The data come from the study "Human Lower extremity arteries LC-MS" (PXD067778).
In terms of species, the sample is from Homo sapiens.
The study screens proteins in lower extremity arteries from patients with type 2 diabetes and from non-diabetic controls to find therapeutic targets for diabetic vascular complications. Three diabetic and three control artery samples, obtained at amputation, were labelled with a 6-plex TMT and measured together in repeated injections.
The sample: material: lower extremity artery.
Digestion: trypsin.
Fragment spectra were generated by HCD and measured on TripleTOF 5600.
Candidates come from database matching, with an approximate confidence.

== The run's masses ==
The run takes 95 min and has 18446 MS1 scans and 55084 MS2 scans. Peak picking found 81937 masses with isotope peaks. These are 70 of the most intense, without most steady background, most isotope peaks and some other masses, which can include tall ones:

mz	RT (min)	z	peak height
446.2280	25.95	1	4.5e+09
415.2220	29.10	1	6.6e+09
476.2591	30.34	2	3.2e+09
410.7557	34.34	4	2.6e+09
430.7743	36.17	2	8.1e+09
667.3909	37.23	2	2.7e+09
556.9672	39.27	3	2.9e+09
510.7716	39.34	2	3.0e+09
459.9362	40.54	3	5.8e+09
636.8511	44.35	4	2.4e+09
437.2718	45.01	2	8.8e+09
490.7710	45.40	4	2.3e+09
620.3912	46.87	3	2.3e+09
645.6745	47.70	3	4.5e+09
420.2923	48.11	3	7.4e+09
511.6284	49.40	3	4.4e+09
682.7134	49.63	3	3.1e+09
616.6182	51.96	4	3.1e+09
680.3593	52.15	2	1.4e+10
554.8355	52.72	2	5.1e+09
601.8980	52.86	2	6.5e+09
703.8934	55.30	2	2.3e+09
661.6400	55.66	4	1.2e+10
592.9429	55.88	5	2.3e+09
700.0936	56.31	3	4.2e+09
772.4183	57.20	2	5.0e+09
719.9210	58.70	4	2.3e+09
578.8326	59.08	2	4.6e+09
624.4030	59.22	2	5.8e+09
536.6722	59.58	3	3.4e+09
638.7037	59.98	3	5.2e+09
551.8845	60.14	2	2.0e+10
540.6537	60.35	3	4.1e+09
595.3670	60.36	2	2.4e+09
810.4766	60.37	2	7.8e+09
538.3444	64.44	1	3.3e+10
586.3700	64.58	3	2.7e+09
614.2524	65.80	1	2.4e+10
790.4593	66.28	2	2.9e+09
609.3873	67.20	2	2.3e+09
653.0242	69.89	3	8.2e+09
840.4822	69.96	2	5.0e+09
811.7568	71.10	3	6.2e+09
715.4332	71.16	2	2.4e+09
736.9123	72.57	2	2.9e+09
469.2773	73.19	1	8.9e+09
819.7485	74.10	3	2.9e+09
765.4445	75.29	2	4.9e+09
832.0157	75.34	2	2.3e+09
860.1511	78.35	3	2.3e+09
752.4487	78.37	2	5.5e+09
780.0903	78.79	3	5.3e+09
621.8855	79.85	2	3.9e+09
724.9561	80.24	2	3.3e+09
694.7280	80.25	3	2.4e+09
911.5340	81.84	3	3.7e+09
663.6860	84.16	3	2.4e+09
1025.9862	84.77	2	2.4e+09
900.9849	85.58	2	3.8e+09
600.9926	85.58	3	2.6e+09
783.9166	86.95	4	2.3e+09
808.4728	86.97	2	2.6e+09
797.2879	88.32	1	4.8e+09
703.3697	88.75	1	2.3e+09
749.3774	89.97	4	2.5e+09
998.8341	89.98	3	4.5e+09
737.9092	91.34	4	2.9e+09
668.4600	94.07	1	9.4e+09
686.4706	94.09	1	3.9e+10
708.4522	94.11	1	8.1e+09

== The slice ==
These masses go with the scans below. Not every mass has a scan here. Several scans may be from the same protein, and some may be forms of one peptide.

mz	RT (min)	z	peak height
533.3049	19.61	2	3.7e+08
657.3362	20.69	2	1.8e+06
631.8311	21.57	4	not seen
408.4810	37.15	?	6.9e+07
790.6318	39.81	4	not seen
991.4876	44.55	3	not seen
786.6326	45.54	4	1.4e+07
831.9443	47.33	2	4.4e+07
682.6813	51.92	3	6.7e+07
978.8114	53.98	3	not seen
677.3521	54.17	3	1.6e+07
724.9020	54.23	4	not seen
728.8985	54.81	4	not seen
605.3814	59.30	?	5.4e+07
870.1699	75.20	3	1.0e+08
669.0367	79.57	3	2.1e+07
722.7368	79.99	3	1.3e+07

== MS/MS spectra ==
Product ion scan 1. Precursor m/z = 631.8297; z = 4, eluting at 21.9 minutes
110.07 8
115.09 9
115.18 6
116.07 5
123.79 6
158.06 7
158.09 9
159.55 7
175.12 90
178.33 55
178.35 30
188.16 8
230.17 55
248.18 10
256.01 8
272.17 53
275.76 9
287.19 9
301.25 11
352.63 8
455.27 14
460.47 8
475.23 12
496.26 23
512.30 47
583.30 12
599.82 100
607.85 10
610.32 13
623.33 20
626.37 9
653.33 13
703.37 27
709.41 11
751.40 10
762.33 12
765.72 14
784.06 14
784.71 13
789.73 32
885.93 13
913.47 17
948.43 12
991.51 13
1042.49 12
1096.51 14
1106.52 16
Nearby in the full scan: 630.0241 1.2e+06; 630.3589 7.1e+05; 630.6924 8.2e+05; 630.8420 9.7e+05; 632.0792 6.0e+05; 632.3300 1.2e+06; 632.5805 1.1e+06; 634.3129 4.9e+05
Ion assignments:
175.12: y1
475.23: y4
762.33: y7
653.33: y10^2+
287.19: b1
455.27: b3
512.30: b4
610.32: b11^2+
784.06: b20^3+
158.09: y1-NH3
885.93: y15-NH3^2+
230.17: intact tag
Peptide call: [+229.1629]-GPAGPQGPRGDK[+229.1629]GETGEQGDR
Reliability: 0.90

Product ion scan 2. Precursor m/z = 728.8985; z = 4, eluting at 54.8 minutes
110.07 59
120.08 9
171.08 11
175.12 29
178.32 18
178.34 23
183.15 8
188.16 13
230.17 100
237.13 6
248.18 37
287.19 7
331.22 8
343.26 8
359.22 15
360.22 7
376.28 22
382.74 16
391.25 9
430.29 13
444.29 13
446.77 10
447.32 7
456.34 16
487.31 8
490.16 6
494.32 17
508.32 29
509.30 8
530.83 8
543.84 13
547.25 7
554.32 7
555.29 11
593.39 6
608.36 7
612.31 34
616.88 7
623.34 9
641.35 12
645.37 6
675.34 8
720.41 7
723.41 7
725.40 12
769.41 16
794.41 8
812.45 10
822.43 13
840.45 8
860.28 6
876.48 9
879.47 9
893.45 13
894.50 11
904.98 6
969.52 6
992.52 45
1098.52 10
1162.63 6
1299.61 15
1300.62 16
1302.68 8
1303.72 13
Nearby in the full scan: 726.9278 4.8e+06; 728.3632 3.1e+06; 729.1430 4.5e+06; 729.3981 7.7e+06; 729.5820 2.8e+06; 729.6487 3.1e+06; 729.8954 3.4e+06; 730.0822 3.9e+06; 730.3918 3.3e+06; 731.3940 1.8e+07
Ion assignments:
175.12: y1
555.29: y5
612.31: y6
725.40: y7
879.47: y9
992.52: y10
1162.63: y12
287.19: b1
554.32: b4
641.35: b5
769.41: b7
840.45: b8
623.34: b5-H2O
822.43: b8-H2O
812.45: a8
230.17: intact tag
Peptide call: [+229.1629]-GPP[+15.9949]GSAGAPGK[+229.1629]DGLNGLP[+15.9949]GPIGP[+15.9949]P[+15.9949]GPR
Reliability: 0.20
Lower-ranked matches: [+229.1629]-GPP[+15.9949]GSAGAPGK[+229.1629]DGLNGLP[+15.9949]GPIGPP[+15.9949]GP[+15.9949]R, probability 0.20
Same sequence; the site is what is uncertain.

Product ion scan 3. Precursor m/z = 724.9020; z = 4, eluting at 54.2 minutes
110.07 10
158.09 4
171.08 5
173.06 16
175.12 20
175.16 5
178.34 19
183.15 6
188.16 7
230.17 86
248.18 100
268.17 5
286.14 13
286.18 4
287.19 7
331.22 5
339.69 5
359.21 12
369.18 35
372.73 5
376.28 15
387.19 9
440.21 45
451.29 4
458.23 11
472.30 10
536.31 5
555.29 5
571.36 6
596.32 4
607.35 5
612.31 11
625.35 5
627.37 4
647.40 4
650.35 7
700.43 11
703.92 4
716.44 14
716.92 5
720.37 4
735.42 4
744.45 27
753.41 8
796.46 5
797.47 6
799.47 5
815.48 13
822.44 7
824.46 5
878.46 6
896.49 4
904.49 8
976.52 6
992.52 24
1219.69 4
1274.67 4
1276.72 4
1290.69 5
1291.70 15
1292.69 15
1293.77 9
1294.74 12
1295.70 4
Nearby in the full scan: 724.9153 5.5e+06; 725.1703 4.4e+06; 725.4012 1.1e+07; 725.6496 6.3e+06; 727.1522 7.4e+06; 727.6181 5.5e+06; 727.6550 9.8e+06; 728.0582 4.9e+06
Ion assignments:
175.12: y1
555.29: y5
612.31: y6
822.44: y8
992.52: y10
287.19: b1
625.35: b5
753.41: b7
824.46: b8
896.49: b16^2+
1276.72: b24^2+
158.09: y1-NH3
607.35: b5-H2O
796.46: a8
230.17: intact tag
Peptide call: [+229.1629]-GPPGSAGAPGK[+229.1629]DGLNGLP[+15.9949]GPIGPP[+15.9949]GP[+15.9949]R
Reliability: 0.15
Lower-ranked matches: [+229.1629]-GPPGSAGAPGK[+229.1629]DGLNGLP[+15.9949]GPIGP[+15.9949]P[+15.9949]GPR, probability 0.15
Same sequence; the site is what is uncertain.

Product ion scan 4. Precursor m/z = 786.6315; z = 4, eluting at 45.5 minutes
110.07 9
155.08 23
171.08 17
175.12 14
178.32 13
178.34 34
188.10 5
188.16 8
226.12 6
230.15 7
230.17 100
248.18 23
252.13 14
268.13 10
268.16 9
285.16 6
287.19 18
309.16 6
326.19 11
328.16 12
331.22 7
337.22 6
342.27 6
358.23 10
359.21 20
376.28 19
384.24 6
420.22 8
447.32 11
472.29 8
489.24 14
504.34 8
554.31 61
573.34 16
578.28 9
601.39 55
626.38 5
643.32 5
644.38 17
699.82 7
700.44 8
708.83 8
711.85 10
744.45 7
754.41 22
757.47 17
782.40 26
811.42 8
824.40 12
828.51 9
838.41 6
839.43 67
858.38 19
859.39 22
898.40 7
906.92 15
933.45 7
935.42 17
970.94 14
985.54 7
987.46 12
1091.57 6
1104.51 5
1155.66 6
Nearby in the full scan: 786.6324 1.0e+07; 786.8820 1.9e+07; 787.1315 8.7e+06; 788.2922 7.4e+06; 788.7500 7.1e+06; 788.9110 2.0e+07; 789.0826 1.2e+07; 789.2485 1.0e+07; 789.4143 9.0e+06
Ion assignments:
175.12: y1
489.24: y5
859.39: y9
987.46: y11
708.83: y15^2+
858.38: y18^2+
906.92: y19^2+
935.42: y20^2+
970.94: y21^2+
1104.51: y24^2+
287.19: b1
384.24: b2
554.31: b4
782.40: b6
839.43: b7
328.16: y3-NH3
699.82: y15-H2O^2+
898.40: y19-NH3^2+
754.41: a6
226.12: internal-AGP
252.13: internal-GPP
268.13: internal-PP[+15.9949]G
268.16: internal-PGL
309.16: internal-GPPG
230.17: intact tag
Peptide call: [+229.1629]-GPP[+15.9949]GPMGPPGLAGPP[+15.9949]GESGREGAP[+15.9949]GAEGSP[+15.9949]GR
Reliability: 0.40

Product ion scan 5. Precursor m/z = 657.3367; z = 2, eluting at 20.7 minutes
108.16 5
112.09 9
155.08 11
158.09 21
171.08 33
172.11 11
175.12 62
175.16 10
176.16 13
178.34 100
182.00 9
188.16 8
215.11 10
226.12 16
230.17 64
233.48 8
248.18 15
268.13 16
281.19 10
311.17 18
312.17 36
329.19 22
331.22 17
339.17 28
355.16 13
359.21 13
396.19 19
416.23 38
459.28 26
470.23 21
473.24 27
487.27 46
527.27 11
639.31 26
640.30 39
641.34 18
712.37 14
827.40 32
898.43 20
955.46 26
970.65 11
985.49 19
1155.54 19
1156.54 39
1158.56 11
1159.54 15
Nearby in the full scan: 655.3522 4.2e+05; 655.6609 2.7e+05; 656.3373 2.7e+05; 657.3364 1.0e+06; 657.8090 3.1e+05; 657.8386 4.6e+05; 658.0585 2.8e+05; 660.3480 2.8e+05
Ion assignments:
175.12: y1
329.19: y3
473.24: y5
827.40: y9
955.46: y11
359.21: b1
416.23: b2
487.27: b3
641.34: b5
898.43: b8
985.49: b9
158.09: y1-NH3
215.11: y2-NH3
312.17: y3-NH3
331.22: a1
459.28: a3
155.08: internal-PG
226.12: internal-GAP
355.16: internal-PGAE
112.09: immonium R-NH3
230.17: intact tag
Peptide call: [+229.1629]-EGAPGAEGSPGR
Reliability: 0.99

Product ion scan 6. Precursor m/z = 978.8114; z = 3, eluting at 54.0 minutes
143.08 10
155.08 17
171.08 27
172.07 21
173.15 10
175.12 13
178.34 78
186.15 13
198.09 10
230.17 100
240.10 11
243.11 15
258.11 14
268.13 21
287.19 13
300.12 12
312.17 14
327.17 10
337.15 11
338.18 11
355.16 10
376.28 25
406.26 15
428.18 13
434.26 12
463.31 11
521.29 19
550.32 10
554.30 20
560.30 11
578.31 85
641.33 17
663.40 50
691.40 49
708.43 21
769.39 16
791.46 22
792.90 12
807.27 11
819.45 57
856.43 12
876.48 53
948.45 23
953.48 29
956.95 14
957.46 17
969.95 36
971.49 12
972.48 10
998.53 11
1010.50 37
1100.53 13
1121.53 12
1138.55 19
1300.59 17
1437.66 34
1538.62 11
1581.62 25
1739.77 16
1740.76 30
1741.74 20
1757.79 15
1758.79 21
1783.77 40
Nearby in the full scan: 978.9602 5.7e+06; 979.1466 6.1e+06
Ion assignments:
175.12: y1
554.30: y6
641.33: y7
769.39: y9
856.43: y10
953.48: y11
1010.50: y12
1138.55: y13
1437.66: y16
287.19: b1
434.26: b2
521.29: b3
578.31: b4
691.40: b5
819.45: b6
876.48: b7
312.17: y3-NH3
1121.53: y13-NH3
560.30: b4-H2O
406.26: a2
550.32: a4
663.40: a5
791.46: a6
240.10: internal-P[+15.9949]GS-H2O
258.11: internal-P[+15.9949]GS
268.13: internal-GPP[+15.9949]
300.12: internal-P[+15.9949]GE
428.18: internal-P[+15.9949]GEQ
230.17: intact tag
Peptide call: [+229.1629]-GFSGLQGPP[+15.9949]GPP[+15.9949]GSP[+15.9949]GEQGPSGASGPAGPR
Reliability: 0.55

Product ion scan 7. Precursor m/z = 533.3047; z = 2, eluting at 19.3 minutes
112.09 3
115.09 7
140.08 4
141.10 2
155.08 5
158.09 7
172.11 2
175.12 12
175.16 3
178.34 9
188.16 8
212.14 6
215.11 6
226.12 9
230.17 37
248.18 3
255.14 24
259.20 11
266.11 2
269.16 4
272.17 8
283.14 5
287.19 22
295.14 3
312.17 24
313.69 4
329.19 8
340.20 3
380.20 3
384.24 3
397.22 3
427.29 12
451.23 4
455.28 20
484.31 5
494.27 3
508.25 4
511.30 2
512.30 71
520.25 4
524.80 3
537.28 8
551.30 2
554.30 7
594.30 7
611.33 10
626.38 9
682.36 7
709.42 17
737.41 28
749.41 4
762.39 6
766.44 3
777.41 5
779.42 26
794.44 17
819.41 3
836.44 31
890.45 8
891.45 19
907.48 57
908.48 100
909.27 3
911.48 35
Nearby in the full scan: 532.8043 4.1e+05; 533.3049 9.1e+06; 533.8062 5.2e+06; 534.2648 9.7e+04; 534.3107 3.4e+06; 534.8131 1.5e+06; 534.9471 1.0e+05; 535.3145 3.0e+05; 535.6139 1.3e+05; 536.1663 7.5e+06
Against scan 1, this peptide measures about 1458.69 Da lighter. Recurring here: that scan's b1, b3, b4 and y1.
Ion assignments:
175.12: y1
272.17: y2
329.19: y3
554.30: y5
611.33: y6
682.36: y7
779.42: y8
287.19: b1
384.24: b2
455.28: b3
512.30: b4
737.41: b6
794.44: b7
158.09: y1-NH3
255.14: y2-NH3
312.17: y3-NH3
537.28: y5-NH3
594.30: y6-NH3
762.39: y8-NH3
777.41: b7-NH3
259.20: a1
427.29: a3
484.31: a4
709.42: a6
766.44: a7
524.80: prec-NH3^2+
155.08: internal-GP
226.12: internal-PQ
283.14: internal-GPQ
380.20: internal-PQGP
451.23: internal-PAGPQ
508.25: internal-PAGPQG
112.09: immonium R-NH3
230.17: intact tag
Peptide call: [+229.1629]-GPAGPQGPR
Reliability: 0.99

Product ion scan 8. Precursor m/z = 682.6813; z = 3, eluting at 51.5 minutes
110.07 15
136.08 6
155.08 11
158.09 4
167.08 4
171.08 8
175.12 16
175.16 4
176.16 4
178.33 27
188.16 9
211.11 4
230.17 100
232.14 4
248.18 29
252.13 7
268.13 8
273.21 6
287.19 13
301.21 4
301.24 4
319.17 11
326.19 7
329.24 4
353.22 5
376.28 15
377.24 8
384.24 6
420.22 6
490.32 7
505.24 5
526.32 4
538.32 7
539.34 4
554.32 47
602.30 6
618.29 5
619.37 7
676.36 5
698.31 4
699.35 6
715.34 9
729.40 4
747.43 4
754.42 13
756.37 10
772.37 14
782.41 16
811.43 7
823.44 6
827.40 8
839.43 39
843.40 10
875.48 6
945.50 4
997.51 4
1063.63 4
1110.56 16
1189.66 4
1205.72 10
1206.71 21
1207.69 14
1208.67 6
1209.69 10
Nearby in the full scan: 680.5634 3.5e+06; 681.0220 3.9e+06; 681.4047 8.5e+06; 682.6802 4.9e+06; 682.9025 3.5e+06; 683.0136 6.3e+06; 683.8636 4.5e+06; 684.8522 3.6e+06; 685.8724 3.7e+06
Ion assignments:
175.12: y1
232.14: y2
319.17: y3
505.24: y5
602.30: y6
699.35: y7
756.37: y8
827.40: y9
997.51: y11
1110.56: y12
287.19: b1
384.24: b2
554.32: b4
782.41: b6
839.43: b7
158.09: y1-NH3
526.32: a4
754.42: a6
811.43: a7
252.13: internal-GPP
268.13: internal-PP[+15.9949]G
230.17: intact tag
Peptide call: [+229.1629]-GPP[+15.9949]GPMGPP[+15.9949]GLAGPPGESGR
Reliability: 0.35
Lower-ranked matches: [+229.1629]-GPP[+15.9949]GPMGPPGLAGPP[+15.9949]GESGR, probability 0.35
Same sequence; the site is what is uncertain.

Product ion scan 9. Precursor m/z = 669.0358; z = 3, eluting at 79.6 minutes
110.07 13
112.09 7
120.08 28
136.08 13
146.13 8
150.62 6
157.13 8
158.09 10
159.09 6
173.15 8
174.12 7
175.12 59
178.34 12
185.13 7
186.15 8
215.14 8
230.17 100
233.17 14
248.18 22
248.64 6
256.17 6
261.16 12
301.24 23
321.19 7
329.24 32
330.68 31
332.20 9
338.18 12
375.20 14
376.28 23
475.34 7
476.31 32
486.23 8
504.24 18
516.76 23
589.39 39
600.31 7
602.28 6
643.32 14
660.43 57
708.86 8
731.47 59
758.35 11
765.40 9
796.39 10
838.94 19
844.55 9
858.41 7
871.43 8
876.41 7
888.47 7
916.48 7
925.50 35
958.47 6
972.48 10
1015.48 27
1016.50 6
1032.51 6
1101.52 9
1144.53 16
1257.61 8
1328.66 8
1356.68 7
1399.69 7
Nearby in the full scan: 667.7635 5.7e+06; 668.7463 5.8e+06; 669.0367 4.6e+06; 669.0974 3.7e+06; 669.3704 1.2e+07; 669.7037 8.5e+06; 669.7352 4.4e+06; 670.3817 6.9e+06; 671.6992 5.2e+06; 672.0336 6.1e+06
Ion assignments:
175.12: y1
375.20: y3
504.24: y4
330.68: y5^2+
1032.51: y9
516.76: y9^2+
708.86: y13^2+
765.40: y14^2+
838.94: y15^2+
329.24: b1
476.31: b2
589.39: b3
660.43: b4
731.47: b5
844.55: b6
158.09: y1-NH3
486.23: y4-H2O
643.32: y5-NH3
758.35: y6-NH3
871.43: y7-NH3
958.47: y8-NH3
1015.48: y9-NH3
1144.53: y10-NH3
1257.61: y11-NH3
1328.66: y12-NH3
1399.69: y13-NH3
301.24: a1
157.13: internal-LA-CO
185.13: internal-LA
233.17: internal-FL-CO
256.17: internal-LAA
261.16: internal-FL
332.20: internal-FLA
112.09: immonium R-NH3
120.08: immonium F
230.17: intact tag
Peptide call: [+229.1629]-VFLAALEGSLDREAER
Reliability: 0.99

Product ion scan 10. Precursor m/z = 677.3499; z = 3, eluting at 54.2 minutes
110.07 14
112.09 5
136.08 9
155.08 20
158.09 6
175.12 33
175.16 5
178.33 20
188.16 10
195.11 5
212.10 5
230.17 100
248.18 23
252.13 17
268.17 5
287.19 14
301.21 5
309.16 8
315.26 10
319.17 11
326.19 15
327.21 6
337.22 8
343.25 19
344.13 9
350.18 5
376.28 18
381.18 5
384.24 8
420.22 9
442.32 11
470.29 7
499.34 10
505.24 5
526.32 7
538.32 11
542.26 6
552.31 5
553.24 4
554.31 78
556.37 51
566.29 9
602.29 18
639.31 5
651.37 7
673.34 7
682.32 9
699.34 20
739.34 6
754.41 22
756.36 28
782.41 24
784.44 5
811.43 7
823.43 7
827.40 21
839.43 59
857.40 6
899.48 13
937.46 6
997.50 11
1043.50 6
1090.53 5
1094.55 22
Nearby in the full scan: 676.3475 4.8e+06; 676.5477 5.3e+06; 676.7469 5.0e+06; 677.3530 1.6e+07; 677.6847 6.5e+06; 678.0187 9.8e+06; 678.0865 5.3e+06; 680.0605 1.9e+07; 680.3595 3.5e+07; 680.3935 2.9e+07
Ion assignments:
175.12: y1
319.17: y3
505.24: y5
602.29: y6
699.34: y7
350.18: y7^2+
756.36: y8
827.40: y9
997.50: y11
1094.55: y12
287.19: b1
384.24: b2
554.31: b4
651.37: b5
782.41: b6
839.43: b7
158.09: y1-NH3
682.32: y7-NH3
739.34: y8-NH3
526.32: a4
754.41: a6
155.08: internal-GP
195.11: internal-PP
252.13: internal-GPP
268.17: internal-PGL
309.16: internal-GPPG
381.18: internal-PPGE
553.24: internal-PP[+15.9949]GPMG
112.09: immonium R-NH3
230.17: intact tag
Peptide call: [+229.1629]-GPP[+15.9949]GPMGPPGLAGPPGESGR
Reliability: 0.80
Lower-ranked matches: [+229.1629]-GPPGPM[+15.9949]GPPGLAGPPGESGR, probability 0.15
Same sequence; the site is what is uncertain.

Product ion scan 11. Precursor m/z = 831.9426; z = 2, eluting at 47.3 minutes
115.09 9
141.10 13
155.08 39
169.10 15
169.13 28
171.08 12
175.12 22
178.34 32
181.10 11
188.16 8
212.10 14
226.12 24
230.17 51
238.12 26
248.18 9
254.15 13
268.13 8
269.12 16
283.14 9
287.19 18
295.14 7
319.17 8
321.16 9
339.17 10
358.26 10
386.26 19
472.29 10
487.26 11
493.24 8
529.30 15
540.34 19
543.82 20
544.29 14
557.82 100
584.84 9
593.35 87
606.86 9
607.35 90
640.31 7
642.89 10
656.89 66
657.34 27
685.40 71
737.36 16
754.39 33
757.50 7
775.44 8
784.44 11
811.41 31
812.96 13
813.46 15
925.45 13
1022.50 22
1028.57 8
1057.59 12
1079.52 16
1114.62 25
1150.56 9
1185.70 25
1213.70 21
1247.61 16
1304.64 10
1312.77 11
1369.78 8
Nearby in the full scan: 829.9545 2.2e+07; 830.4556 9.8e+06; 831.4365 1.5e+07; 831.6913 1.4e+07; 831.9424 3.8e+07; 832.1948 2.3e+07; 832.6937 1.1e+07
Ion assignments: no assignments
Peptide call: unassigned

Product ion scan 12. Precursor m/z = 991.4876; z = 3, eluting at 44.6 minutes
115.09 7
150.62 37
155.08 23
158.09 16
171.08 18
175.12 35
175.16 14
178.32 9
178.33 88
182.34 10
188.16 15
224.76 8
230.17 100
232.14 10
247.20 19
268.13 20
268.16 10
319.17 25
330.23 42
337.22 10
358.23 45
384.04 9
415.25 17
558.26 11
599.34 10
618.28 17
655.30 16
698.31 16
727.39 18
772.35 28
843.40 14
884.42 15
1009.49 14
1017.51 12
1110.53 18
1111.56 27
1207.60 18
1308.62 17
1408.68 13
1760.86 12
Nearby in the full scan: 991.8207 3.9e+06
Ion assignments:
175.12: y1
232.14: y2
319.17: y3
618.28: y6
772.35: y8
843.40: y9
1207.60: y13
358.23: b1
415.25: b2
599.34: b4
727.39: b6
158.09: y1-NH3
698.31: y7-NH3
330.23: a1
268.13: internal-GPP[+15.9949]
268.16: internal-PGL
230.17: intact tag
Peptide call: [+229.1629]-QGPSGASGERGPP[+15.9949]GPMGPPGLAGPP[+15.9949]GESGR
Reliability: 0.30

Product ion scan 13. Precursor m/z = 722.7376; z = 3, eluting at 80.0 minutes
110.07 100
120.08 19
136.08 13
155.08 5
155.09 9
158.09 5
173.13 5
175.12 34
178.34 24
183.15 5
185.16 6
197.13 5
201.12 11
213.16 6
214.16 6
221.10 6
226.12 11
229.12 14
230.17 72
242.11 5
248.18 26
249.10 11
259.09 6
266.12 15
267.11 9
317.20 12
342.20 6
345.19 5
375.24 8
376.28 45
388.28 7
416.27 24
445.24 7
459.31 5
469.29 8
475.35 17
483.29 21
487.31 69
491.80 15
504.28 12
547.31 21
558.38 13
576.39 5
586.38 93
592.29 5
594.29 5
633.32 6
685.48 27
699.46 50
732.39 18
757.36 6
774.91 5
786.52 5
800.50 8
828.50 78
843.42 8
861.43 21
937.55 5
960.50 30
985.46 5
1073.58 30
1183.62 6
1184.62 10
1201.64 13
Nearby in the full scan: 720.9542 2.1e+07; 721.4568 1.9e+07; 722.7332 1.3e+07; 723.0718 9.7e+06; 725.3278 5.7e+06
Ion assignments:
175.12: y1
375.24: y3
504.28: y4
633.32: y5
732.39: y6
861.43: y7
960.50: y8
1073.58: y9
1201.64: y10
317.20: b1
416.27: b2
487.31: b3
586.38: b4
699.46: b5
828.50: b6
483.29: b7^2+
547.31: b8^2+
158.09: y1-NH3
843.42: y7-H2O
1184.62: y10-NH3
469.29: b3-H2O
388.28: a2
459.31: a3
558.38: a4
800.50: a6
173.13: internal-TV-CO
185.16: internal-VL-CO
201.12: internal-TV
213.16: internal-VL
229.12: internal-VE
249.10: internal-EH-H2O
259.09: internal-EE
266.12: internal-HQ
267.11: internal-EH
342.20: internal-VLE
110.07: immonium H
230.17: intact tag
Peptide call: [+229.1629]-SVAVLEHQLVEVEETVR
Reliability: 0.99

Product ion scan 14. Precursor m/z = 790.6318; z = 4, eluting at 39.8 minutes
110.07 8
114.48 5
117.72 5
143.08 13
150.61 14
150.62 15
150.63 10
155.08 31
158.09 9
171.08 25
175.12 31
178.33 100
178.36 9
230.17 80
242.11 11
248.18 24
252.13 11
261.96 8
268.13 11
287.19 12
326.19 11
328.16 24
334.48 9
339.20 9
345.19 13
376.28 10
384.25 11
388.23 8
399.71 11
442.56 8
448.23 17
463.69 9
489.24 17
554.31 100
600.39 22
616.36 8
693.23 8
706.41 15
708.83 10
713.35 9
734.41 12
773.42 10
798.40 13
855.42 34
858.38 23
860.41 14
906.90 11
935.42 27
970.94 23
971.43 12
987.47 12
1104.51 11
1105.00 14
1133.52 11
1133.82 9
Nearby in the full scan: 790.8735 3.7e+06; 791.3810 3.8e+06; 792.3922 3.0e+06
Ion assignments:
175.12: y1
345.19: y3
489.24: y5
987.47: y11
708.83: y15^2+
858.38: y18^2+
906.90: y19^2+
935.42: y20^2+
970.94: y21^2+
1104.51: y24^2+
287.19: b1
384.25: b2
554.31: b4
798.40: b6
855.42: b7
158.09: y1-NH3
328.16: y3-NH3
734.41: b6-CH4SO
242.11: internal-GAP[+15.9949]
252.13: internal-GPP
268.13: internal-PP[+15.9949]G
339.20: internal-PGLA
230.17: intact tag
Peptide call: [+229.1629]-GPP[+15.9949]GPM[+15.9949]GPPGLAGPP[+15.9949]GESGREGAP[+15.9949]GAEGSP[+15.9949]GR
Reliability: 0.30
Lower-ranked matches: [+229.1629]-GPP[+15.9949]GP[+15.9949]MGPPGLAGPP[+15.9949]GESGREGAP[+15.9949]GAEGSP[+15.9949]GR, probability 0.10
Same sequence; the site is what is uncertain.

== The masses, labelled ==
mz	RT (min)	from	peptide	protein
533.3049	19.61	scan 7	[+229.1629]-GPAGPQGPR	COL1A1
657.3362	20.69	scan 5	[+229.1629]-EGAPGAEGSPGR	COL1A1
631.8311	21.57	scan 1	[+229.1629]-GPAGPQGPRGDK[+229.1629]GETGEQGDR	COL1A1
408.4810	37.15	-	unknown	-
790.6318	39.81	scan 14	[+229.1629]-GPP[+15.9949]GPM[+15.9949]GPPGLAGPP[+15.9949]GESGREGAP[+15.9949]GAEGSP[+15.9949]GR (only a guess)	COL1A1, if the peptide is right
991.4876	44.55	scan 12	[+229.1629]-QGPSGASGERGPP[+15.9949]GPMGPPGLAGPP[+15.9949]GESGR (only a guess)	COL1A1, if the peptide is right
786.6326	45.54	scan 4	[+229.1629]-GPP[+15.9949]GPMGPPGLAGPP[+15.9949]GESGREGAP[+15.9949]GAEGSP[+15.9949]GR (only a guess)	COL1A1, if the peptide is right
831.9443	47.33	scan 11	unknown	-
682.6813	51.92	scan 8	[+229.1629]-GPP[+15.9949]GPMGPP[+15.9949]GLAGPPGESGR (only a guess)	COL1A1, if the peptide is right
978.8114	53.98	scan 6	[+229.1629]-GFSGLQGPP[+15.9949]GPP[+15.9949]GSP[+15.9949]GEQGPSGASGPAGPR (uncertain)	COL1A1, if the peptide is right
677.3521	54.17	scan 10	[+229.1629]-GPP[+15.9949]GPMGPPGLAGPPGESGR (site uncertain)	COL1A1
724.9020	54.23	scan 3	[+229.1629]-GPPGSAGAPGK[+229.1629]DGLNGLP[+15.9949]GPIGPP[+15.9949]GP[+15.9949]R (only a guess)	COL1A1, if the peptide is right
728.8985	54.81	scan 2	[+229.1629]-GPP[+15.9949]GSAGAPGK[+229.1629]DGLNGLP[+15.9949]GPIGP[+15.9949]P[+15.9949]GPR (only a guess)	COL1A1, if the peptide is right
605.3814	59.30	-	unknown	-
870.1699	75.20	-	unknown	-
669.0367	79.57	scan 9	[+229.1629]-VFLAALEGSLDREAER	TRIM72
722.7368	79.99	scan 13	[+229.1629]-SVAVLEHQLVEVEETVR	TRIM72

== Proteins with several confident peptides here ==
- Scans 1, 5, 7 and 10: 4 peptides of Collagen alpha-1(I) chain (COL1A1, P02452). These scans cover residues 995-1026 and 1085-1105 of its 1464 residues. Scans 2, 3, 4, 6, 8, 12 and 14 may belong here too.
- Scans 9 and 13: 2 peptides of Tripartite motif-containing protein 72 (TRIM72, Q6ZMU5). These scans cover residues 150-166 and 181-196 of its 477 residues.